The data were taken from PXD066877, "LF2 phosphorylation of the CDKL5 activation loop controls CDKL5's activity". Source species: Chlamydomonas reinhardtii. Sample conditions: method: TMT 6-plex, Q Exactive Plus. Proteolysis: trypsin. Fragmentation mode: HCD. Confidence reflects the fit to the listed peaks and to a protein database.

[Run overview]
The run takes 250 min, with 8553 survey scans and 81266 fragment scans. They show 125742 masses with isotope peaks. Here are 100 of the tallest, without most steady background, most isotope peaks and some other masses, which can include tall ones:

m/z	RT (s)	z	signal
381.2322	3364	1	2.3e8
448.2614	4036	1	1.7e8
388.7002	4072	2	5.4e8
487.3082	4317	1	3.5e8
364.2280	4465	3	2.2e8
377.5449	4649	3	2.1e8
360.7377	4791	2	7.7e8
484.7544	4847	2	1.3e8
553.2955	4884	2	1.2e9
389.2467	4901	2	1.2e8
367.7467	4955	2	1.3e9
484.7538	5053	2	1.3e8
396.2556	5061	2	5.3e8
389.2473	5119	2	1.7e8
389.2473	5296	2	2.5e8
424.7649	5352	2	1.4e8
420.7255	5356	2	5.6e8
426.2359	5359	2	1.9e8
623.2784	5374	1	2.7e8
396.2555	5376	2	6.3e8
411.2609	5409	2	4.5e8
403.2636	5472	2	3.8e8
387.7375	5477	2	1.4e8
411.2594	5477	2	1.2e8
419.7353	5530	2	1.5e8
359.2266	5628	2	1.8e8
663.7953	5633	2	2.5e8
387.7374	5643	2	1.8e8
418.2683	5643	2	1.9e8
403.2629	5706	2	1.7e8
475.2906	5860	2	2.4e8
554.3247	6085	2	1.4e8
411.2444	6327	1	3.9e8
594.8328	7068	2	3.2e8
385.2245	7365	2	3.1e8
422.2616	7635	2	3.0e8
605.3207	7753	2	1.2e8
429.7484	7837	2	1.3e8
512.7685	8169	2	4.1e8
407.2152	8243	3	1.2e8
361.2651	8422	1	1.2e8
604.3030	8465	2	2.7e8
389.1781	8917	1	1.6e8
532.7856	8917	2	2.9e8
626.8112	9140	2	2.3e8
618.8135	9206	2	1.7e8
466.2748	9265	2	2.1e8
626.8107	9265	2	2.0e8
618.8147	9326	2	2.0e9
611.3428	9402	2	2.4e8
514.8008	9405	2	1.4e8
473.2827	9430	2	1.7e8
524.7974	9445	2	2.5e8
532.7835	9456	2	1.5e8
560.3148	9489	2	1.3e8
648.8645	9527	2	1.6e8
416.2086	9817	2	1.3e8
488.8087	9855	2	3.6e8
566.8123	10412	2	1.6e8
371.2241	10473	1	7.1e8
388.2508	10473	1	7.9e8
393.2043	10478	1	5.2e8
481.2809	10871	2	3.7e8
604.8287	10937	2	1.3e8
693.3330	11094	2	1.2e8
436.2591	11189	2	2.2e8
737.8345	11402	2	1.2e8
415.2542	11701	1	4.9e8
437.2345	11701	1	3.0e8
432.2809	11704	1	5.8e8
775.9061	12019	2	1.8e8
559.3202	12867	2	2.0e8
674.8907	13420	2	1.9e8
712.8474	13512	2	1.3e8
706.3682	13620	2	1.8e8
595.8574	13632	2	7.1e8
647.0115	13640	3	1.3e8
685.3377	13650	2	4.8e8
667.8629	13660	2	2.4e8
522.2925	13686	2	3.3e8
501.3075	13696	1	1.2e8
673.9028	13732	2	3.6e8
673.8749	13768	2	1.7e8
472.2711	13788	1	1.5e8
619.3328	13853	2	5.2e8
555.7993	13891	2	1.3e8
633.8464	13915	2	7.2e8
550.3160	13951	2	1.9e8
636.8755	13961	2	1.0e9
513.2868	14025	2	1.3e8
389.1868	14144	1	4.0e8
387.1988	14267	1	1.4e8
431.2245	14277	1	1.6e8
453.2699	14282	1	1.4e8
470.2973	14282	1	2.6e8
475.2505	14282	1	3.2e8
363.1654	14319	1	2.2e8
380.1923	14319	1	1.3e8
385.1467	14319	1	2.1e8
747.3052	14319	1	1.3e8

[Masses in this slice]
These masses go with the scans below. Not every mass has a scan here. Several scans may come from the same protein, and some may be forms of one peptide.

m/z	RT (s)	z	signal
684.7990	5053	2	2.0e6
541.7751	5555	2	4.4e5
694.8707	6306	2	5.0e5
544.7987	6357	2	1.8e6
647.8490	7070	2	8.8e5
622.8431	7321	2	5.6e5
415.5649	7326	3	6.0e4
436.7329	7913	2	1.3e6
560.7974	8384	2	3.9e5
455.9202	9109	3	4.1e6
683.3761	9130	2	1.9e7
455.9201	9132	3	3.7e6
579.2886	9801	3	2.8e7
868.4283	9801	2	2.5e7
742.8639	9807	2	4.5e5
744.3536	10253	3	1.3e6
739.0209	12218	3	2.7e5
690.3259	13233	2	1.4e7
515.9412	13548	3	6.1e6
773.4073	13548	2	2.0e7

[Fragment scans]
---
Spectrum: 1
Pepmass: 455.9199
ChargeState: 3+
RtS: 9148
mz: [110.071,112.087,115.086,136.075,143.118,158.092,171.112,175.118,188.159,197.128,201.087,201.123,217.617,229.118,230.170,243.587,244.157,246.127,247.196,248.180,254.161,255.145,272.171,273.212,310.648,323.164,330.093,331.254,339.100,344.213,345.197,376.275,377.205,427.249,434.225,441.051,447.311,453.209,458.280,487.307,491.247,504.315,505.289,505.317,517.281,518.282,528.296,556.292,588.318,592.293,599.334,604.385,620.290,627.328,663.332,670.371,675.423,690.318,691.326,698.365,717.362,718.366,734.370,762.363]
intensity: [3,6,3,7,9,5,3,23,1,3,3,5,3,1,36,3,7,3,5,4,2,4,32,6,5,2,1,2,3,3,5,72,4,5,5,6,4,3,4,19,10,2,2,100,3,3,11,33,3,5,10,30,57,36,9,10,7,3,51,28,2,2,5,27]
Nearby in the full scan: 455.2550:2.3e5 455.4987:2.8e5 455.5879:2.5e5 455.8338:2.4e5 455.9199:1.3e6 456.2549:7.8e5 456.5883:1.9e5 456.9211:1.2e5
Sequence: [TMT6plex]-M[Oxidation]GGEAAVEK[TMT6plex]
Confidence in the match: 99%
Source protein: Putative truncated hemoglobin (THB1, A8JAR4)
Annotation:
- 143.12: int. AV-CO
- 171.11: int. AV
- 201.09: int. EA
- 201.12: int. VE-CO
- 229.12: int. VE
- 230.17: whole tag
- 244.16: y2-H2O++
- 376.28: y1
- 377.21: b1
- 427.25: b3-CH4SO
- 434.23: b2
- 487.31: y2-H2O
- 491.25: b3
- 505.32: y2
- 556.29: b4-CH4SO
- 592.29: a4
- 604.39: y3
- 620.29: b4
- 627.33: b5-CH4SO
- 663.33: a5
- 675.42: y4
- 691.33: b5
- 698.37: b6-CH4SO
- 734.37: a6
- 762.36: b6

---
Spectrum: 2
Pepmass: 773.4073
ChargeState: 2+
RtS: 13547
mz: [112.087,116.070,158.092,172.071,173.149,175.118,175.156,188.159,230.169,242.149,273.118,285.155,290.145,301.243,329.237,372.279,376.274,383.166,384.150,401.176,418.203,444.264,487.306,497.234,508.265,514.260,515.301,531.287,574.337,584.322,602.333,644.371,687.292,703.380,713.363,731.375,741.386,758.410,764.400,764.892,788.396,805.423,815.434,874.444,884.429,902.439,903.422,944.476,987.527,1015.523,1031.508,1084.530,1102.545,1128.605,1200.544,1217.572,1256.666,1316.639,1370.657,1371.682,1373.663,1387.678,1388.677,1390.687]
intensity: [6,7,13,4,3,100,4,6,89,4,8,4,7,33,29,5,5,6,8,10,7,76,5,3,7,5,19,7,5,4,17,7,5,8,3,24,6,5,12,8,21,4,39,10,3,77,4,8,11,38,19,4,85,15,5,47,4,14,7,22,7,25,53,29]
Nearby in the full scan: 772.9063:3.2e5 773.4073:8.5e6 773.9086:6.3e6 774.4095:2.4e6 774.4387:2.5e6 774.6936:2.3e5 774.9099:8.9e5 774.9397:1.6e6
Sequence: [TMT6plex]-VDASEGNLLQDR
Confidence in the match: 99%
Source protein: FAM194 C-terminal domain-containing protein (CHLRE_07g322550v5, A0A2K3DJ50)
Annotation:
- 112.09: immonium R-NH3
- 158.09: y1-NH3
- 172.07: int. GN
- 175.12: y1
- 230.17: whole tag
- 242.15: int. LQ
- 273.12: y2-NH3
- 285.16: int. GNL
- 290.15: y2
- 301.24: a1
- 329.24: b1
- 401.18: y3-NH3
- 418.20: y3
- 444.26: b2
- 487.31: a3
- 514.26: y4-NH3
- 515.30: b3
- 531.29: y4
- 574.34: a4
- 584.32: b4-H2O
- 602.33: b4
- 644.37: y5
- 703.38: a5
- 713.36: b5-H2O
- 731.38: b5
- 741.39: y6-NH3
- 758.41: y6
- 764.40: precursor-H2O++
- 764.89: precursor-NH3++
- 788.40: b6
- 815.43: y7
- 874.44: a7
- 884.43: b7-H2O
- 902.44: b7
- 944.48: y8
- 987.53: a8
- 1015.52: b8
- 1031.51: y9
- 1084.53: y10-H2O
- 1102.55: y10
- 1128.61: b9
- 1200.54: y11-NH3
- 1217.57: y11
- 1256.67: b10
- 1371.68: b11

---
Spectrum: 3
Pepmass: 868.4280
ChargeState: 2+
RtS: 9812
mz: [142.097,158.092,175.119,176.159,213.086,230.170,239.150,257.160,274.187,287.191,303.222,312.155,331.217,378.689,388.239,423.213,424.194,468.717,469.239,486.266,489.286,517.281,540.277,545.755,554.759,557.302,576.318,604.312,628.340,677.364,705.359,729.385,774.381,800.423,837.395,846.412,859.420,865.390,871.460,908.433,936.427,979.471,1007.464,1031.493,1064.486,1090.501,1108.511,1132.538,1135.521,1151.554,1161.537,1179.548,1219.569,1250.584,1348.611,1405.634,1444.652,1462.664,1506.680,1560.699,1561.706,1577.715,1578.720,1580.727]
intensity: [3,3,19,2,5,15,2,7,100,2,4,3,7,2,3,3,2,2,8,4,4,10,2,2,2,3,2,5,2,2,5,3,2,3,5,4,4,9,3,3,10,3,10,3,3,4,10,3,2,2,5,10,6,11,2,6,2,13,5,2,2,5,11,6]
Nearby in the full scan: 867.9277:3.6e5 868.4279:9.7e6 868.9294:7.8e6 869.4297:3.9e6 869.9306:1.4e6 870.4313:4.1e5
Sequence: [TMT6plex]-TGESTC[Carbamidomethyl]AATAAPDVR
Confidence in the match: 99%
Source protein: Uncharacterized protein (CHLRE_13g564400v5, A8HRH3)
Annotation:
- 158.09: y1-NH3
- 175.12: y1
- 213.09: int. PD
- 230.17: whole tag
- 257.16: y2-NH3
- 274.19: y2
- 303.22: a1
- 312.16: int. PDV
- 331.22: b1
- 388.24: b2
- 469.24: y4-NH3
- 486.27: y4
- 489.29: a3
- 517.28: b3
- 540.28: y5-NH3
- 557.30: y5
- 576.32: a4
- 604.31: b4
- 628.34: y6
- 677.36: a5
- 705.36: b5
- 729.39: y7
- 800.42: y8
- 837.40: a6
- 859.42: precursor-H2O++
- 865.39: b6
- 871.46: y9
- 908.43: a7
- 936.43: b7
- 979.47: a8
- 1007.46: b8
- 1031.49: y10
- 1090.50: b9-H2O
- 1108.51: b9
- 1132.54: y11
- 1151.55: a10
- 1161.54: b10-H2O
- 1179.55: b10
- 1219.57: y12
- 1250.58: b11
- 1348.61: y13
- 1405.63: y14
- 1444.65: b13-H2O
- 1462.66: b13

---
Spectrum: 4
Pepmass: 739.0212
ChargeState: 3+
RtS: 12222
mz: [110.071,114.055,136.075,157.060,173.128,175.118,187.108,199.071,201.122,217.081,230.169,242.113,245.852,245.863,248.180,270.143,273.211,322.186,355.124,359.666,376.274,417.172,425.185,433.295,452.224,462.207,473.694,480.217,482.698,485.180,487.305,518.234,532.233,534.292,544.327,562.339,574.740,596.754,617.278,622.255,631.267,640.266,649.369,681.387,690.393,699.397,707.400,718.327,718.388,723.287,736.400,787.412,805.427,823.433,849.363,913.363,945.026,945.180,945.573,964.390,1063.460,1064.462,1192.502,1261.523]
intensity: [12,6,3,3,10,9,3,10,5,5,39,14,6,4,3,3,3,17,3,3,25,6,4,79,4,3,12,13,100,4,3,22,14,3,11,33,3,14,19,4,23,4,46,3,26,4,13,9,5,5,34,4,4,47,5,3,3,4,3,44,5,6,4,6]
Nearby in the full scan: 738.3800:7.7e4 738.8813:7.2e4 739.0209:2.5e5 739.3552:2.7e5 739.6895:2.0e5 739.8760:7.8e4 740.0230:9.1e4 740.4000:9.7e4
Sequence: [Acetyl]-AQTHHTMDVESLSSSEGK[TMT6plex]
Confidence in the match: 99%
Source protein: GPR1/FUN34/yaaH family protein (CHLRE_17g702900v5, A0A2K3CP17)
Annotation:
- 110.07: immonium H
- 114.06: b1
- 173.13: int. SL-CO
- 199.07: int. ES-H2O
- 201.12: int. SL
- 217.08: int. ES
- 230.17: whole tag
- 242.11: b2
- 359.67: b6++
- 376.27: y1
- 425.19: b7++
- 433.30: y2
- 452.22: a4
- 462.21: b4-H2O
- 473.69: b8-H2O++
- 480.22: b4
- 482.70: b8++
- 485.18: int. HTMD
- 532.23: b9++
- 544.33: y3-H2O
- 562.34: y3
- 596.75: b10++
- 617.28: b5
- 631.27: b11-H2O++
- 640.27: b11++
- 649.37: y4
- 718.33: b6
- 718.39: y5-H2O
- 736.40: y5
- 805.43: y6-H2O
- 823.43: y6
- 849.36: b7
- 964.39: b8
- 1063.46: b9
- 1064.46: b9 iso1
- 1192.50: b10
- 1261.52: b11-H2O

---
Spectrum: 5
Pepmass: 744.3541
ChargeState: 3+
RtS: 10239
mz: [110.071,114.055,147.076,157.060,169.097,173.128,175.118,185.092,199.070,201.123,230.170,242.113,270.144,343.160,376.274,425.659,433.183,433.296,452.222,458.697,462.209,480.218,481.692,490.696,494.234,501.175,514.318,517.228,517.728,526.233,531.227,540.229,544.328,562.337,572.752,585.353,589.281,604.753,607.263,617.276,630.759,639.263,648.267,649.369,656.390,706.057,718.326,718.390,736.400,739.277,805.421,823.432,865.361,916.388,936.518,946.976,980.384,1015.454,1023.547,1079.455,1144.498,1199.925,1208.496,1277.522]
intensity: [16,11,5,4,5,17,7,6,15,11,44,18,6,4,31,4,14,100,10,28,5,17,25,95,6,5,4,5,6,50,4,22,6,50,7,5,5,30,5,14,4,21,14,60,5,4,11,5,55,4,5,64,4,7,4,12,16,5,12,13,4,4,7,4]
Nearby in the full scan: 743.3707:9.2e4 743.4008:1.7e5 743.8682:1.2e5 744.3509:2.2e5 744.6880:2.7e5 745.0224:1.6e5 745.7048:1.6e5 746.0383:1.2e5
Against scan 4, the neutral mass is about 16.00 Da heavier. Shared peaks include that scan's b5, b6, y1, y2, y3, y4, y5 and y6. Shifted by that mass, divided by the ion's charge: scan 4's b7 to 865.36, b7++ to 433.18, b8 to 980.38, b8++ to 490.70, b9 to 1079.46.
Sequence: [Acetyl]-AQTHHTM[Oxidation]DVESLSSSEGK[TMT6plex]
Confidence in the match: 99%
Source protein: GPR1/FUN34/yaaH family protein (CHLRE_17g702900v5, A0A2K3CP17)
Annotation:
- 110.07: immonium H
- 114.06: b1
- 173.13: int. SL-CO
- 201.12: int. SL
- 230.17: whole tag
- 242.11: b2
- 343.16: b3
- 376.27: y1
- 433.18: b7++
- 433.30: y2
- 452.22: a4
- 462.21: b4-H2O
- 480.22: b4
- 481.69: b8-H2O++
- 490.70: b8++
- 501.18: int. HTM[Oxidation]D
- 531.23: b9-H2O++
- 540.23: b9++
- 544.33: y3-H2O
- 562.34: y3
- 589.28: a5
- 604.75: b10++
- 617.28: b5
- 639.26: b11-H2O++
- 648.27: b11++
- 649.37: y4
- 718.33: b6
- 718.39: y5-H2O
- 736.40: y5
- 805.42: y6-H2O
- 823.43: y6
- 865.36: b7
- 916.39: b8-CH4SO
- 936.52: y7
- 980.38: b8
- 1015.45: b9-CH4SO
- 1023.55: y8
- 1079.46: b9
- 1144.50: b10-CH4SO
- 1208.50: b10
- 1277.52: b11-H2O

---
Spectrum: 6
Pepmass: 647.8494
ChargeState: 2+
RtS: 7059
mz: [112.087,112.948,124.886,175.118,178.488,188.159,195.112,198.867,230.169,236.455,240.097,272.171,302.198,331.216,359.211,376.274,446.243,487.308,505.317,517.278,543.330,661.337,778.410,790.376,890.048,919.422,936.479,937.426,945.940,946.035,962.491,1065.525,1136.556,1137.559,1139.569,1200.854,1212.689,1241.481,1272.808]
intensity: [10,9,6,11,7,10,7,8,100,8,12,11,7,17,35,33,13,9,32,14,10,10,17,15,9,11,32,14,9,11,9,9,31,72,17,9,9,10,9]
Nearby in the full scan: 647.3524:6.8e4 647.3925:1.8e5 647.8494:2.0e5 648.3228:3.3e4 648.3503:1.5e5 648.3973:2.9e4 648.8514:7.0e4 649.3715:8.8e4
Sequence: [TMT6plex]-ESAGSEEK[TMT6plex]
Confidence in the match: 90%
Source protein: Uncharacterized protein (CHLRE_09g395800v5, A0A2K3DD74)
Annotation:
- 230.17: whole tag
- 331.22: a1
- 359.21: b1
- 376.27: y1
- 446.24: b2
- 487.31: y2-H2O
- 505.32: y2
- 517.28: b3
- 661.34: b5
- 778.41: y5
- 790.38: b6
- 919.42: b7
- 936.48: y7

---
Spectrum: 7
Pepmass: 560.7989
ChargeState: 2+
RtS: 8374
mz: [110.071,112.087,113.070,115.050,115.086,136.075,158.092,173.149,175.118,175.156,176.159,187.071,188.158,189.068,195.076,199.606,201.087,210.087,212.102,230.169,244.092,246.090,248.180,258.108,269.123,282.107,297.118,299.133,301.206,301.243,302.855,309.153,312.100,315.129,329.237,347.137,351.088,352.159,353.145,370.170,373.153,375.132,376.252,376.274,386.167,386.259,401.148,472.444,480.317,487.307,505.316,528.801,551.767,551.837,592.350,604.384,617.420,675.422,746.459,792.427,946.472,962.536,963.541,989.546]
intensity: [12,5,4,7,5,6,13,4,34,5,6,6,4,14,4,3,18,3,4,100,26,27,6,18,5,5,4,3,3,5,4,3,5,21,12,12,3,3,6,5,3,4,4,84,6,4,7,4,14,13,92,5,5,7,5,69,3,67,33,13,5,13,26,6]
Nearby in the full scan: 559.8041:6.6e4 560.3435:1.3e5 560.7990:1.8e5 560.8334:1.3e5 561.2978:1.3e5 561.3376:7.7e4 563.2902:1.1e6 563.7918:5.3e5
Against scan 1, this peptide measures about 245.15 Da lighter. Shared peaks include scan 1's y1, y2, y3 and y4. Shifted by that mass: that scan's b2 to 189.07, b3 to 246.09, b4 to 375.13.
Sequence: MGGEAAVEK[TMT6plex]
Confidence in the match: 99%
Source protein: Putative truncated hemoglobin (THB1, A8JAR4)
Annotation:
- 115.05: int. GG
- 187.07: int. GE
- 189.07: b2
- 201.09: int. EA
- 230.17: whole tag
- 244.09: int. GGE
- 246.09: b3
- 258.11: int. GEA
- 315.13: int. GGEA
- 347.14: a4
- 375.13: b4
- 376.27: y1
- 487.31: y2-H2O
- 505.32: y2
- 604.38: y3
- 675.42: y4
- 746.46: y5
- 989.55: y8

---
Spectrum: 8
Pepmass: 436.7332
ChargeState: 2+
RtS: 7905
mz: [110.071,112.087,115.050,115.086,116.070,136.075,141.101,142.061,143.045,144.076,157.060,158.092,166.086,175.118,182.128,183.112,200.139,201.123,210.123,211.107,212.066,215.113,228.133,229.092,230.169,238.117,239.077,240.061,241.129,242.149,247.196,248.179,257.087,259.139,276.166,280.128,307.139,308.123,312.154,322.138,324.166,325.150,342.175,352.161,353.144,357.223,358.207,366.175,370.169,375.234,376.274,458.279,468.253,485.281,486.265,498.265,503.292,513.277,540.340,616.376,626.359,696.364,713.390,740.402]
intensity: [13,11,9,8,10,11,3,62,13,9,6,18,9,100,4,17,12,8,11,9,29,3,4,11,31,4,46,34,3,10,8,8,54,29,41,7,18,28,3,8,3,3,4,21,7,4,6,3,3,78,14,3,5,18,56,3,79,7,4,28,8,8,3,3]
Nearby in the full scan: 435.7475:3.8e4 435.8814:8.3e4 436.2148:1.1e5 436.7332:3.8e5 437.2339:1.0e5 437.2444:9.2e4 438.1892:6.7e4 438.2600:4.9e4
Sequence: unknown

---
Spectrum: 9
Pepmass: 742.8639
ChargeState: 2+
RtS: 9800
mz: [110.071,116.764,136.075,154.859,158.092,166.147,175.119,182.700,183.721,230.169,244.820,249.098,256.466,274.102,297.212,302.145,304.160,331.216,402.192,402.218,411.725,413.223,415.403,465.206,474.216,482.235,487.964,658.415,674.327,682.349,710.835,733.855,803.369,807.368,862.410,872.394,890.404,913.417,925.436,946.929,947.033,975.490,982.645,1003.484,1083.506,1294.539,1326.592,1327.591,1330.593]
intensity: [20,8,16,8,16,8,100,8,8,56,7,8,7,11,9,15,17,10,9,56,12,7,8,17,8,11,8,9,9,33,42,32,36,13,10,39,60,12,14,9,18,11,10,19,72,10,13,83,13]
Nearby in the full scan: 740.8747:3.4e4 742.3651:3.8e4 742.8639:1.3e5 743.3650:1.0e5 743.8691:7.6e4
Sequence: [TMT6plex]-GDGTGGESIYGSR
Confidence in the match: 99%
Source protein: Peptidyl-prolyl cis-trans isomerase (CHLRE_06g284900v5, A8J282)
Annotation:
- 136.08: immonium Y
- 158.09: y1-NH3
- 175.12: y1
- 230.17: whole tag
- 274.10: int. DGT
- 302.15: y3-NH3
- 402.22: b2
- 465.21: y4-NH3
- 482.24: y4
- 674.33: b6
- 682.35: y6
- 733.86: precursor-H2O++
- 803.37: b7
- 862.41: a8
- 872.39: b8-H2O
- 890.40: b8
- 925.44: y9
- 975.49: a9
- 1003.48: b9
- 1083.51: y11

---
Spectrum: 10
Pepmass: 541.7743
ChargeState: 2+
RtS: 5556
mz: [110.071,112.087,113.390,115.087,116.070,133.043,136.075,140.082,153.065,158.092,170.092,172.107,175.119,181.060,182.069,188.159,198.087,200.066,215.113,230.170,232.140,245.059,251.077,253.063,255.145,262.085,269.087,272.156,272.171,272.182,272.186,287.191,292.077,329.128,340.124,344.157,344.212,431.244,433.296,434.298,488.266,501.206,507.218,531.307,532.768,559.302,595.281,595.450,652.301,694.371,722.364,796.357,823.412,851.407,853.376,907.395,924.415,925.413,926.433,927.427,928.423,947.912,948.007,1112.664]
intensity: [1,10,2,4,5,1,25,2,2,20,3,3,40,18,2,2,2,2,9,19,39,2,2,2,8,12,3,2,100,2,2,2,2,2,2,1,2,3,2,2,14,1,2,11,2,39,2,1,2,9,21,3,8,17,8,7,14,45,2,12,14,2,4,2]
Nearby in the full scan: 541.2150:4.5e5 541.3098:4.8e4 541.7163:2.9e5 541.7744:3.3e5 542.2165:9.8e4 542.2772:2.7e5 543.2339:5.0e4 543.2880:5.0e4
Sequence: [TMT6plex]-GGSGAYEGR
Confidence in the match: 99%
Source protein: Putative truncated hemoglobin (THB1, A8JAR4)
Annotation:
- 112.09: immonium R-NH3
- 136.08: immonium Y
- 158.09: y1-NH3
- 175.12: y1
- 215.11: y2-NH3
- 230.17: whole tag
- 232.14: y2
- 287.19: b1
- 344.16: y3-NH3
- 344.21: b2
- 431.24: b3
- 488.27: b4
- 507.22: y4-NH3
- 531.31: a5
- 532.77: precursor-H2O++
- 559.30: b5
- 595.28: y5
- 652.30: y6
- 694.37: a6
- 722.36: b6
- 796.36: y8
- 823.41: a7
- 851.41: b7

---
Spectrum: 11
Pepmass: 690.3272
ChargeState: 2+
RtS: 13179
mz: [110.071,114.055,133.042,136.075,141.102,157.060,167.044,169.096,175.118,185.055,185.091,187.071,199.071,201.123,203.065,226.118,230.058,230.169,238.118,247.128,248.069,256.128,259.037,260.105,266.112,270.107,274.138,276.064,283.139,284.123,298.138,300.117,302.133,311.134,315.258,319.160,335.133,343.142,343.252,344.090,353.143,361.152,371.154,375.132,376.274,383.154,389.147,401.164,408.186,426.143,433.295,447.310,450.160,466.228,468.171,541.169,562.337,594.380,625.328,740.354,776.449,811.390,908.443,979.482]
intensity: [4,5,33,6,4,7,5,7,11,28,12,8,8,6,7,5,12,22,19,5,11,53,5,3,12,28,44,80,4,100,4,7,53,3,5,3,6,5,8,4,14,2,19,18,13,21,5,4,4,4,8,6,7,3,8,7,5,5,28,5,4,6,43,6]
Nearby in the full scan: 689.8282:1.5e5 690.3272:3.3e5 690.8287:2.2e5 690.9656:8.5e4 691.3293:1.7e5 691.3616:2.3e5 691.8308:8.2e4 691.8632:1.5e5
Sequence: [Acetyl]-AADTAPADSLYSR
Confidence in the match: 99%
Source protein: Putative truncated hemoglobin (THB1, A8JAR4)
Annotation:
- 114.06: b1
- 136.08: immonium Y
- 175.12: y1
- 185.09: b2
- 300.12: b3
- 383.15: b4-H2O
- 401.16: b4
- 408.19: y3-NH3
- 625.33: y5
- 740.35: y6
- 811.39: y7
- 908.44: y8
- 979.48: y9

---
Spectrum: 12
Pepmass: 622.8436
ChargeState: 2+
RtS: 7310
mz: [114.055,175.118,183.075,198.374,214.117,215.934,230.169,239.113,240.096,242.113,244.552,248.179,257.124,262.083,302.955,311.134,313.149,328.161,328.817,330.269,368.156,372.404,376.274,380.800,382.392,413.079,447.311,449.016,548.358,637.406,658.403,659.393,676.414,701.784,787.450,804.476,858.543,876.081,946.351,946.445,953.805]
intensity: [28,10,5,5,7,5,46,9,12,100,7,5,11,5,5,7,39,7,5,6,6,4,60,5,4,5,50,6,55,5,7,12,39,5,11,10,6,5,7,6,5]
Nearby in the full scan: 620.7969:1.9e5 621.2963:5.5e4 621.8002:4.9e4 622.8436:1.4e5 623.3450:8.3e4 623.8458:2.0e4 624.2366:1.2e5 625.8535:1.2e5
Sequence: [Acetyl]-AQAQQQTAK[TMT6plex]
Confidence in the match: 99%
Source protein: Arf-GAP domain-containing protein (CHLRE_06g302900v5, A0A2K3DRA2)
Annotation:
- 114.06: b1
- 214.12: a2
- 230.17: whole tag
- 242.11: b2
- 257.12: int. QQ
- 313.15: b3
- 328.16: int. QAQ
- 376.27: y1
- 447.31: y2
- 548.36: y3
- 658.40: y4-H2O
- 659.39: y4-NH3
- 676.41: y4
- 787.45: y5-NH3
- 804.48: y5

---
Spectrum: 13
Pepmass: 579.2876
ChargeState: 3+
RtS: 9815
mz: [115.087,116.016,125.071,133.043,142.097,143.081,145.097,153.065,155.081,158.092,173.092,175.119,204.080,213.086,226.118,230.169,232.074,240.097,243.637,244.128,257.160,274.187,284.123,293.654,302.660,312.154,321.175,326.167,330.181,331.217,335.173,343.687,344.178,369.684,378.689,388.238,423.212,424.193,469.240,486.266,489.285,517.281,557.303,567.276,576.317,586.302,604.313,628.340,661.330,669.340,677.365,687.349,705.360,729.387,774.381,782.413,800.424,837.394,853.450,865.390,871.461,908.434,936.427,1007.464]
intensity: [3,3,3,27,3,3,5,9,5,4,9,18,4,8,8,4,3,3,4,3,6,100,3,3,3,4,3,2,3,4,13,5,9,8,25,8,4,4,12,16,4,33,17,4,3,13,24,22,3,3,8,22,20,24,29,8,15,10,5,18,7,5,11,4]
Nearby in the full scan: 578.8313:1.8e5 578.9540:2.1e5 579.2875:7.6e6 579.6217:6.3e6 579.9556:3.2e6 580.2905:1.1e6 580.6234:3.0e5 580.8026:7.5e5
Same neutral mass as scan 3, in a different charge state and at about the same time. Recurring here: that scan's y1, y2, y4, y5, y6, y7, y8 and y9.
Sequence: [TMT6plex]-TGESTC[Carbamidomethyl]AATAAPDVR
Confidence in the match: 99%
Source protein: Uncharacterized protein (CHLRE_13g564400v5, A8HRH3)
Annotation:
- 115.09: int. AA-CO
- 133.04: immonium C(cam)
- 143.08: int. AA
- 145.10: int. AT-CO
- 155.08: int. AT-H2O
- 158.09: y1-NH3
- 173.09: int. AT
- 175.12: y1
- 204.08: int. C[Carbamidomethyl]A-CO
- 213.09: int. PD
- 226.12: int. AAT-H2O
- 230.17: whole tag
- 232.07: int. C[Carbamidomethyl]A
- 243.64: y4++
- 244.13: int. AAT
- 257.16: y2-NH3
- 274.19: y2
- 284.12: int. APD
- 312.15: int. PDV
- 331.22: b1
- 388.24: b2
- 469.24: y4-NH3
- 486.27: y4
- 489.29: a3
- 517.28: b3
- 557.30: y5
- 576.32: a4
- 586.30: b4-H2O
- 604.31: b4
- 628.34: y6
- 677.37: a5
- 687.35: b5-H2O
- 705.36: b5
- 729.39: y7
- 782.41: y8-H2O
- 800.42: y8
- 837.39: a6
- 853.45: y9-H2O
- 865.39: b6
- 871.46: y9
- 908.43: a7
- 936.43: b7
- 1007.46: b8

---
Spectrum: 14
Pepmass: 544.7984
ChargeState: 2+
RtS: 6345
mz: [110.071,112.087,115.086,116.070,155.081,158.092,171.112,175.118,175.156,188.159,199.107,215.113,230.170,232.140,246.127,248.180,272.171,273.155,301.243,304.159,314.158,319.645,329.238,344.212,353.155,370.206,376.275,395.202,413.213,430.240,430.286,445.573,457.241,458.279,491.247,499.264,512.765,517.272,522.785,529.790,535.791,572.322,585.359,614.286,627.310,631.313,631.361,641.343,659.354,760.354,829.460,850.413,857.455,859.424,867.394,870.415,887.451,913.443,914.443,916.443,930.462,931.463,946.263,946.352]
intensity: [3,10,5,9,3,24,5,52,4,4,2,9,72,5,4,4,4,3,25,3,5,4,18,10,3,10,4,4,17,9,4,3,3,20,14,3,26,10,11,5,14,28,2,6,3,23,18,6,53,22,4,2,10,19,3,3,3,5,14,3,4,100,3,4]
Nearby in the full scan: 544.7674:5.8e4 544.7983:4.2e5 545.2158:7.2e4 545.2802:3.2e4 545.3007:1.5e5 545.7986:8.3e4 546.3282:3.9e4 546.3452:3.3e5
Sequence: [TMT6plex]-VENSPTGR
Confidence in the match: 99%
Source protein: Peptidyl-prolyl cis-trans isomerase (CHLRE_12g495951v5, A8JDL5)
Annotation:
- 112.09: immonium R-NH3
- 158.09: y1-NH3
- 171.11: int. PT-CO
- 175.12: y1
- 199.11: int. PT
- 215.11: y2-NH3
- 230.17: whole tag
- 232.14: y2
- 301.24: a1
- 329.24: b1
- 413.21: y4-NH3
- 430.24: y4
- 430.29: a2
- 458.28: b2
- 499.26: y5-H2O
- 517.27: y5
- 535.79: precursor-H2O++
- 572.32: b3
- 614.29: y6-NH3
- 631.31: y6
- 631.36: a4
- 641.34: b4-H2O
- 659.35: b4
- 760.35: y7
- 829.46: a6
- 857.46: b6

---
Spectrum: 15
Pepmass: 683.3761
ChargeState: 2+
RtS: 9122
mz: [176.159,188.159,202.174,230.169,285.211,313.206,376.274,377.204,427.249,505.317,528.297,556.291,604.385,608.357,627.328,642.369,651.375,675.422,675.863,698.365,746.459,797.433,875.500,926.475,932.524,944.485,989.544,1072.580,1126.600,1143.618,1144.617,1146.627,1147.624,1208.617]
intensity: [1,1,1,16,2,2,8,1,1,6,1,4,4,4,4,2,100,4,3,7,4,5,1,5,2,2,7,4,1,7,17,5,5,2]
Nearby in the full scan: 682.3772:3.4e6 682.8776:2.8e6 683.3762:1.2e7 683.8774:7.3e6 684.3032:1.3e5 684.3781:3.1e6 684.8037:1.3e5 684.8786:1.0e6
The same neutral mass as scan 1, at another charge and at about the same time. Recurring here: scan 1's b1, y1, y2, y3 and y4.
Sequence: [TMT6plex]-M[Oxidation]GGEAAVEK[TMT6plex]
Confidence in the match: 99%
Source protein: Putative truncated hemoglobin (THB1, A8JAR4)
Annotation:
- 230.17: whole tag
- 376.27: y1
- 377.20: b1
- 427.25: b3-CH4SO
- 505.32: y2
- 556.29: b4-CH4SO
- 604.39: y3
- 627.33: b5-CH4SO
- 651.38: precursor-CH4SO++
- 675.42: y4
- 698.37: b6-CH4SO
- 746.46: y5
- 797.43: b7-CH4SO
- 875.50: y6
- 926.48: b8-CH4SO
- 932.52: y7
- 989.54: y8

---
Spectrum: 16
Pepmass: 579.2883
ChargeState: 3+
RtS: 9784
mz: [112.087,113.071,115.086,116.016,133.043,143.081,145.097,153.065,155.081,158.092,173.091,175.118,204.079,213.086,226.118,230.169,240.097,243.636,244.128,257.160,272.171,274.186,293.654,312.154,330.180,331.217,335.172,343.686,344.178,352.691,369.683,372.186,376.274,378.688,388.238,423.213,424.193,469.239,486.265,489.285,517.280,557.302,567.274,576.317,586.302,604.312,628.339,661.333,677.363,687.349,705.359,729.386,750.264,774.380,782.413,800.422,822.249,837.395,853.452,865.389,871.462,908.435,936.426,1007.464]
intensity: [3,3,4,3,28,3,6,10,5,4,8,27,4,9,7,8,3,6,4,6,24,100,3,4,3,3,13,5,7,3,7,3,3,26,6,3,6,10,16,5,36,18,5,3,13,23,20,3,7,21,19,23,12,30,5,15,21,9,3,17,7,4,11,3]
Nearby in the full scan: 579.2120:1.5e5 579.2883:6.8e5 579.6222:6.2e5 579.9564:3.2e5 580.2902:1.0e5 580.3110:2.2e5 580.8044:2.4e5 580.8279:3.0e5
The same neutral mass as scan 3, in a different charge state and at about the same time. Recurring here: scan 3's y1, y2, y4, y5, y6, y7, y8 and y9.
Sequence: [TMT6plex]-TGESTC[Carbamidomethyl]AATAAPDVR
Confidence in the match: 99%
Source protein: Uncharacterized protein (CHLRE_13g564400v5, A8HRH3)
Annotation:
- 112.09: immonium R-NH3
- 115.09: int. AA-CO
- 133.04: immonium C(cam)
- 143.08: int. AA
- 145.10: int. AT-CO
- 155.08: int. AT-H2O
- 158.09: y1-NH3
- 173.09: int. AT
- 175.12: y1
- 213.09: int. PD
- 226.12: int. AAT-H2O
- 230.17: whole tag
- 243.64: y4++
- 244.13: int. AAT
- 257.16: y2-NH3
- 274.19: y2
- 312.15: int. PDV
- 331.22: b1
- 372.19: y3-NH3
- 388.24: b2
- 469.24: y4-NH3
- 486.27: y4
- 489.29: a3
- 517.28: b3
- 557.30: y5
- 576.32: a4
- 586.30: b4-H2O
- 604.31: b4
- 628.34: y6
- 677.36: a5
- 687.35: b5-H2O
- 705.36: b5
- 729.39: y7
- 782.41: y8-H2O
- 800.42: y8
- 837.40: a6
- 853.45: y9-H2O
- 865.39: b6
- 871.46: y9
- 908.44: a7
- 936.43: b7
- 1007.46: b8

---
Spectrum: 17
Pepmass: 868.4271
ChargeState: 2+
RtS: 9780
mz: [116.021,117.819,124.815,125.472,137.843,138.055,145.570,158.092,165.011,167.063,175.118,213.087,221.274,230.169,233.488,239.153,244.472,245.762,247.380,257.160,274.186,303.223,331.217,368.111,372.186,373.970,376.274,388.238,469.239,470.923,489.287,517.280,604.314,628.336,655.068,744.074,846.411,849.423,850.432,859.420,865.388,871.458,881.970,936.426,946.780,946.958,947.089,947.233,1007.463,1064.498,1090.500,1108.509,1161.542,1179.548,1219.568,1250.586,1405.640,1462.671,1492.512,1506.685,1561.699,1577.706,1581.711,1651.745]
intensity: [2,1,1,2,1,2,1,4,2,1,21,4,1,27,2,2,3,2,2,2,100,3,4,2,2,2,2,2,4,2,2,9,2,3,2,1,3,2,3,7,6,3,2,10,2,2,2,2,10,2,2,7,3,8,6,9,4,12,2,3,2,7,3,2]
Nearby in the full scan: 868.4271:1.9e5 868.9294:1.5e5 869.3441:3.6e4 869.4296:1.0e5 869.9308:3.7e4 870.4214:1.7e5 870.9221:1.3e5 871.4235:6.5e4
The same neutral mass as scan 13, in a different charge state. Shared peaks include scan 13's b4, b6, b7, b8, y1, y2, y6 and y9.
Sequence: [TMT6plex]-TGESTC[Carbamidomethyl]AATAAPDVR
Confidence in the match: 99%
Source protein: Uncharacterized protein (CHLRE_13g564400v5, A8HRH3)
Annotation:
- 158.09: y1-NH3
- 175.12: y1
- 213.09: int. PD
- 230.17: whole tag
- 257.16: y2-NH3
- 274.19: y2
- 303.22: a1
- 331.22: b1
- 372.19: y3-NH3
- 388.24: b2
- 469.24: y4-NH3
- 489.29: a3
- 517.28: b3
- 604.31: b4
- 628.34: y6
- 859.42: precursor-H2O++
- 865.39: b6
- 871.46: y9
- 936.43: b7
- 1007.46: b8
- 1090.50: b9-H2O
- 1108.51: b9
- 1161.54: b10-H2O
- 1179.55: b10
- 1219.57: y12
- 1250.59: b11
- 1405.64: y14
- 1462.67: b13

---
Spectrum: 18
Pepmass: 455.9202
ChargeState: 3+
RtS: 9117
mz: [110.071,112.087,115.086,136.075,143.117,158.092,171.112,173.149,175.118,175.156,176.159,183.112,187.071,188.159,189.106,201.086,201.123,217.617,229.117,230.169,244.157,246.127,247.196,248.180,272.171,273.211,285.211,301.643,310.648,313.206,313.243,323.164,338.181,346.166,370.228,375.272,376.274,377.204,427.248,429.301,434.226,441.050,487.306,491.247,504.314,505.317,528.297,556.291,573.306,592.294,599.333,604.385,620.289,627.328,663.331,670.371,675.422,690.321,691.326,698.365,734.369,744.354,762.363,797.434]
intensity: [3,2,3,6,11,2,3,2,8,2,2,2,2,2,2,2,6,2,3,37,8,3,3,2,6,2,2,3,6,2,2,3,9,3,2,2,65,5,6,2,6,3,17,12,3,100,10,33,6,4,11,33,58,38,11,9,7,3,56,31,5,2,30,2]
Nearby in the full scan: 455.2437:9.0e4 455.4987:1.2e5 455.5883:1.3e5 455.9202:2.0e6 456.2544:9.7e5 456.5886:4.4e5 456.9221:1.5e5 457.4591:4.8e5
The same precursor as scan 1. The peaks in common include that scan's b3, b4, b5, b6, y1, y2, y3 and y4.
Sequence: [TMT6plex]-M[Oxidation]GGEAAVEK[TMT6plex]
Confidence in the match: 99%
Source protein: Putative truncated hemoglobin (THB1, A8JAR4)
Annotation:
- 143.12: int. AV-CO
- 171.11: int. AV
- 187.07: int. GE
- 201.09: int. EA
- 201.12: int. VE-CO
- 229.12: int. VE
- 230.17: whole tag
- 244.16: y2-H2O++
- 370.23: b2-CH4SO
- 376.27: y1
- 377.20: b1
- 427.25: b3-CH4SO
- 434.23: b2
- 487.31: y2-H2O
- 491.25: b3
- 505.32: y2
- 556.29: b4-CH4SO
- 592.29: a4
- 604.39: y3
- 620.29: b4
- 627.33: b5-CH4SO
- 663.33: a5
- 675.42: y4
- 691.33: b5
- 698.37: b6-CH4SO
- 734.37: a6
- 744.35: b6-H2O
- 762.36: b6
- 797.43: b7-CH4SO

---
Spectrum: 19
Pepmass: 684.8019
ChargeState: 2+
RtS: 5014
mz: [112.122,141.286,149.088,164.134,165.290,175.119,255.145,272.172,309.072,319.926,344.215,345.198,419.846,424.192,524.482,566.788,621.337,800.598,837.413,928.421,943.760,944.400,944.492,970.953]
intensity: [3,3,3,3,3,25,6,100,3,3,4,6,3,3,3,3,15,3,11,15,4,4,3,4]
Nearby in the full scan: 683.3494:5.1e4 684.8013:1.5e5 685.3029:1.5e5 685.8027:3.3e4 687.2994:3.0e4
Sequence: unknown

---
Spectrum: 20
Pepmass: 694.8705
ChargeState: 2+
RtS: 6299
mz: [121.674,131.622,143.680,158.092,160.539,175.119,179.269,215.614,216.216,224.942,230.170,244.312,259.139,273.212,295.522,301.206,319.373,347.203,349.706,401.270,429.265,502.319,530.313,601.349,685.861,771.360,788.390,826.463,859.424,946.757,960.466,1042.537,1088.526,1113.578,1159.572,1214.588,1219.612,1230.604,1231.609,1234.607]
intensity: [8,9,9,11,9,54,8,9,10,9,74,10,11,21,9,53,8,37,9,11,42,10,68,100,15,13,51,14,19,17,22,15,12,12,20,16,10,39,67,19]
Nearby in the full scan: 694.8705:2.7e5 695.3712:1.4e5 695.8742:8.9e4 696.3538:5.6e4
Sequence: [TMT6plex]-AQTAPAGSEATR
Confidence in the match: 99%
Source protein: Uncharacterized protein (CHLRE_01g045500v5, A0A2K3E7R0)
Annotation:
- 158.09: y1-NH3
- 175.12: y1
- 230.17: whole tag
- 259.14: y2-NH3
- 273.21: a1
- 301.21: b1
- 347.20: y3
- 401.27: a2
- 429.27: b2
- 502.32: a3
- 530.31: b3
- 601.35: b4
- 685.86: precursor-H2O++
- 771.36: y8-NH3
- 788.39: y8
- 826.46: b7
- 859.42: y9
- 960.47: y10
- 1042.54: b9
- 1088.53: y11
- 1113.58: b10

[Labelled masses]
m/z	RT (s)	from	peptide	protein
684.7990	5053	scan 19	not assigned	-
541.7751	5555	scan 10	[TMT6plex]-GGSGAYEGR	THB1
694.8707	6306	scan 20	[TMT6plex]-AQTAPAGSEATR	Uncharacterized protein (A0A2K3E7R0)
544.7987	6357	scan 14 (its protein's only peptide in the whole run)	[TMT6plex]-VENSPTGR	Peptidyl-prolyl cis-trans isomerase (A8JDL5) (rests on one peptide)
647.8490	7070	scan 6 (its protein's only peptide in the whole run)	[TMT6plex]-ESAGSEEK[TMT6plex]	Uncharacterized protein (A0A2K3DD74) (rests on one peptide)
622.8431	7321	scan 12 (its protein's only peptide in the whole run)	[Acetyl]-AQAQQQTAK[TMT6plex]	Arf-GAP domain-containing protein (A0A2K3DRA2) (rests on one peptide)
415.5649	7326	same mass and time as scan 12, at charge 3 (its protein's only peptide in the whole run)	[Acetyl]-AQAQQQTAK[TMT6plex]	Arf-GAP domain-containing protein (A0A2K3DRA2) (rests on one peptide)
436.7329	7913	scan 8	not assigned	-
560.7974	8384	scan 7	MGGEAAVEK[TMT6plex]	THB1
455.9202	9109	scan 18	[TMT6plex]-M[Oxidation]GGEAAVEK[TMT6plex]	THB1
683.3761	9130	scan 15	[TMT6plex]-M[Oxidation]GGEAAVEK[TMT6plex]	THB1
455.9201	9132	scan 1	[TMT6plex]-M[Oxidation]GGEAAVEK[TMT6plex]	THB1
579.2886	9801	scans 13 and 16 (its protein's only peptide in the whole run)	[TMT6plex]-TGESTC[Carbamidomethyl]AATAAPDVR	Uncharacterized protein (A8HRH3) (rests on one peptide)
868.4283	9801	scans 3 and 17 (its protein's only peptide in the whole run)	[TMT6plex]-TGESTC[Carbamidomethyl]AATAAPDVR	Uncharacterized protein (A8HRH3) (rests on one peptide)
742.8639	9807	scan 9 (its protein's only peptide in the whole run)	[TMT6plex]-GDGTGGESIYGSR	Peptidyl-prolyl cis-trans isomerase (A8J282) (rests on one peptide)
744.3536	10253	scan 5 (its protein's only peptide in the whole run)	[Acetyl]-AQTHHTM[Oxidation]DVESLSSSEGK[TMT6plex]	GPR1/FUN34/yaaH family protein (A0A2K3CP17) (rests on one peptide)
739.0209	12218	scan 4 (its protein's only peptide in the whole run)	[Acetyl]-AQTHHTMDVESLSSSEGK[TMT6plex]	GPR1/FUN34/yaaH family protein (A0A2K3CP17) (rests on one peptide)
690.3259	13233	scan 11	[Acetyl]-AADTAPADSLYSR	THB1
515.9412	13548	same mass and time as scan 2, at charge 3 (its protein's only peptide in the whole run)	[TMT6plex]-VDASEGNLLQDR	FAM194 C-terminal domain-containing protein (A0A2K3DJ50) (rests on one peptide)
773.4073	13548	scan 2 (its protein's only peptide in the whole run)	[TMT6plex]-VDASEGNLLQDR	FAM194 C-terminal domain-containing protein (A0A2K3DJ50) (rests on one peptide)

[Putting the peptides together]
- Scans 1, 7, 10, 11, 15 and 18: 3 peptides of Putative truncated hemoglobin (THB1, A8JAR4). These scans cover residues 2-23 and 63-71 of its 136 residues.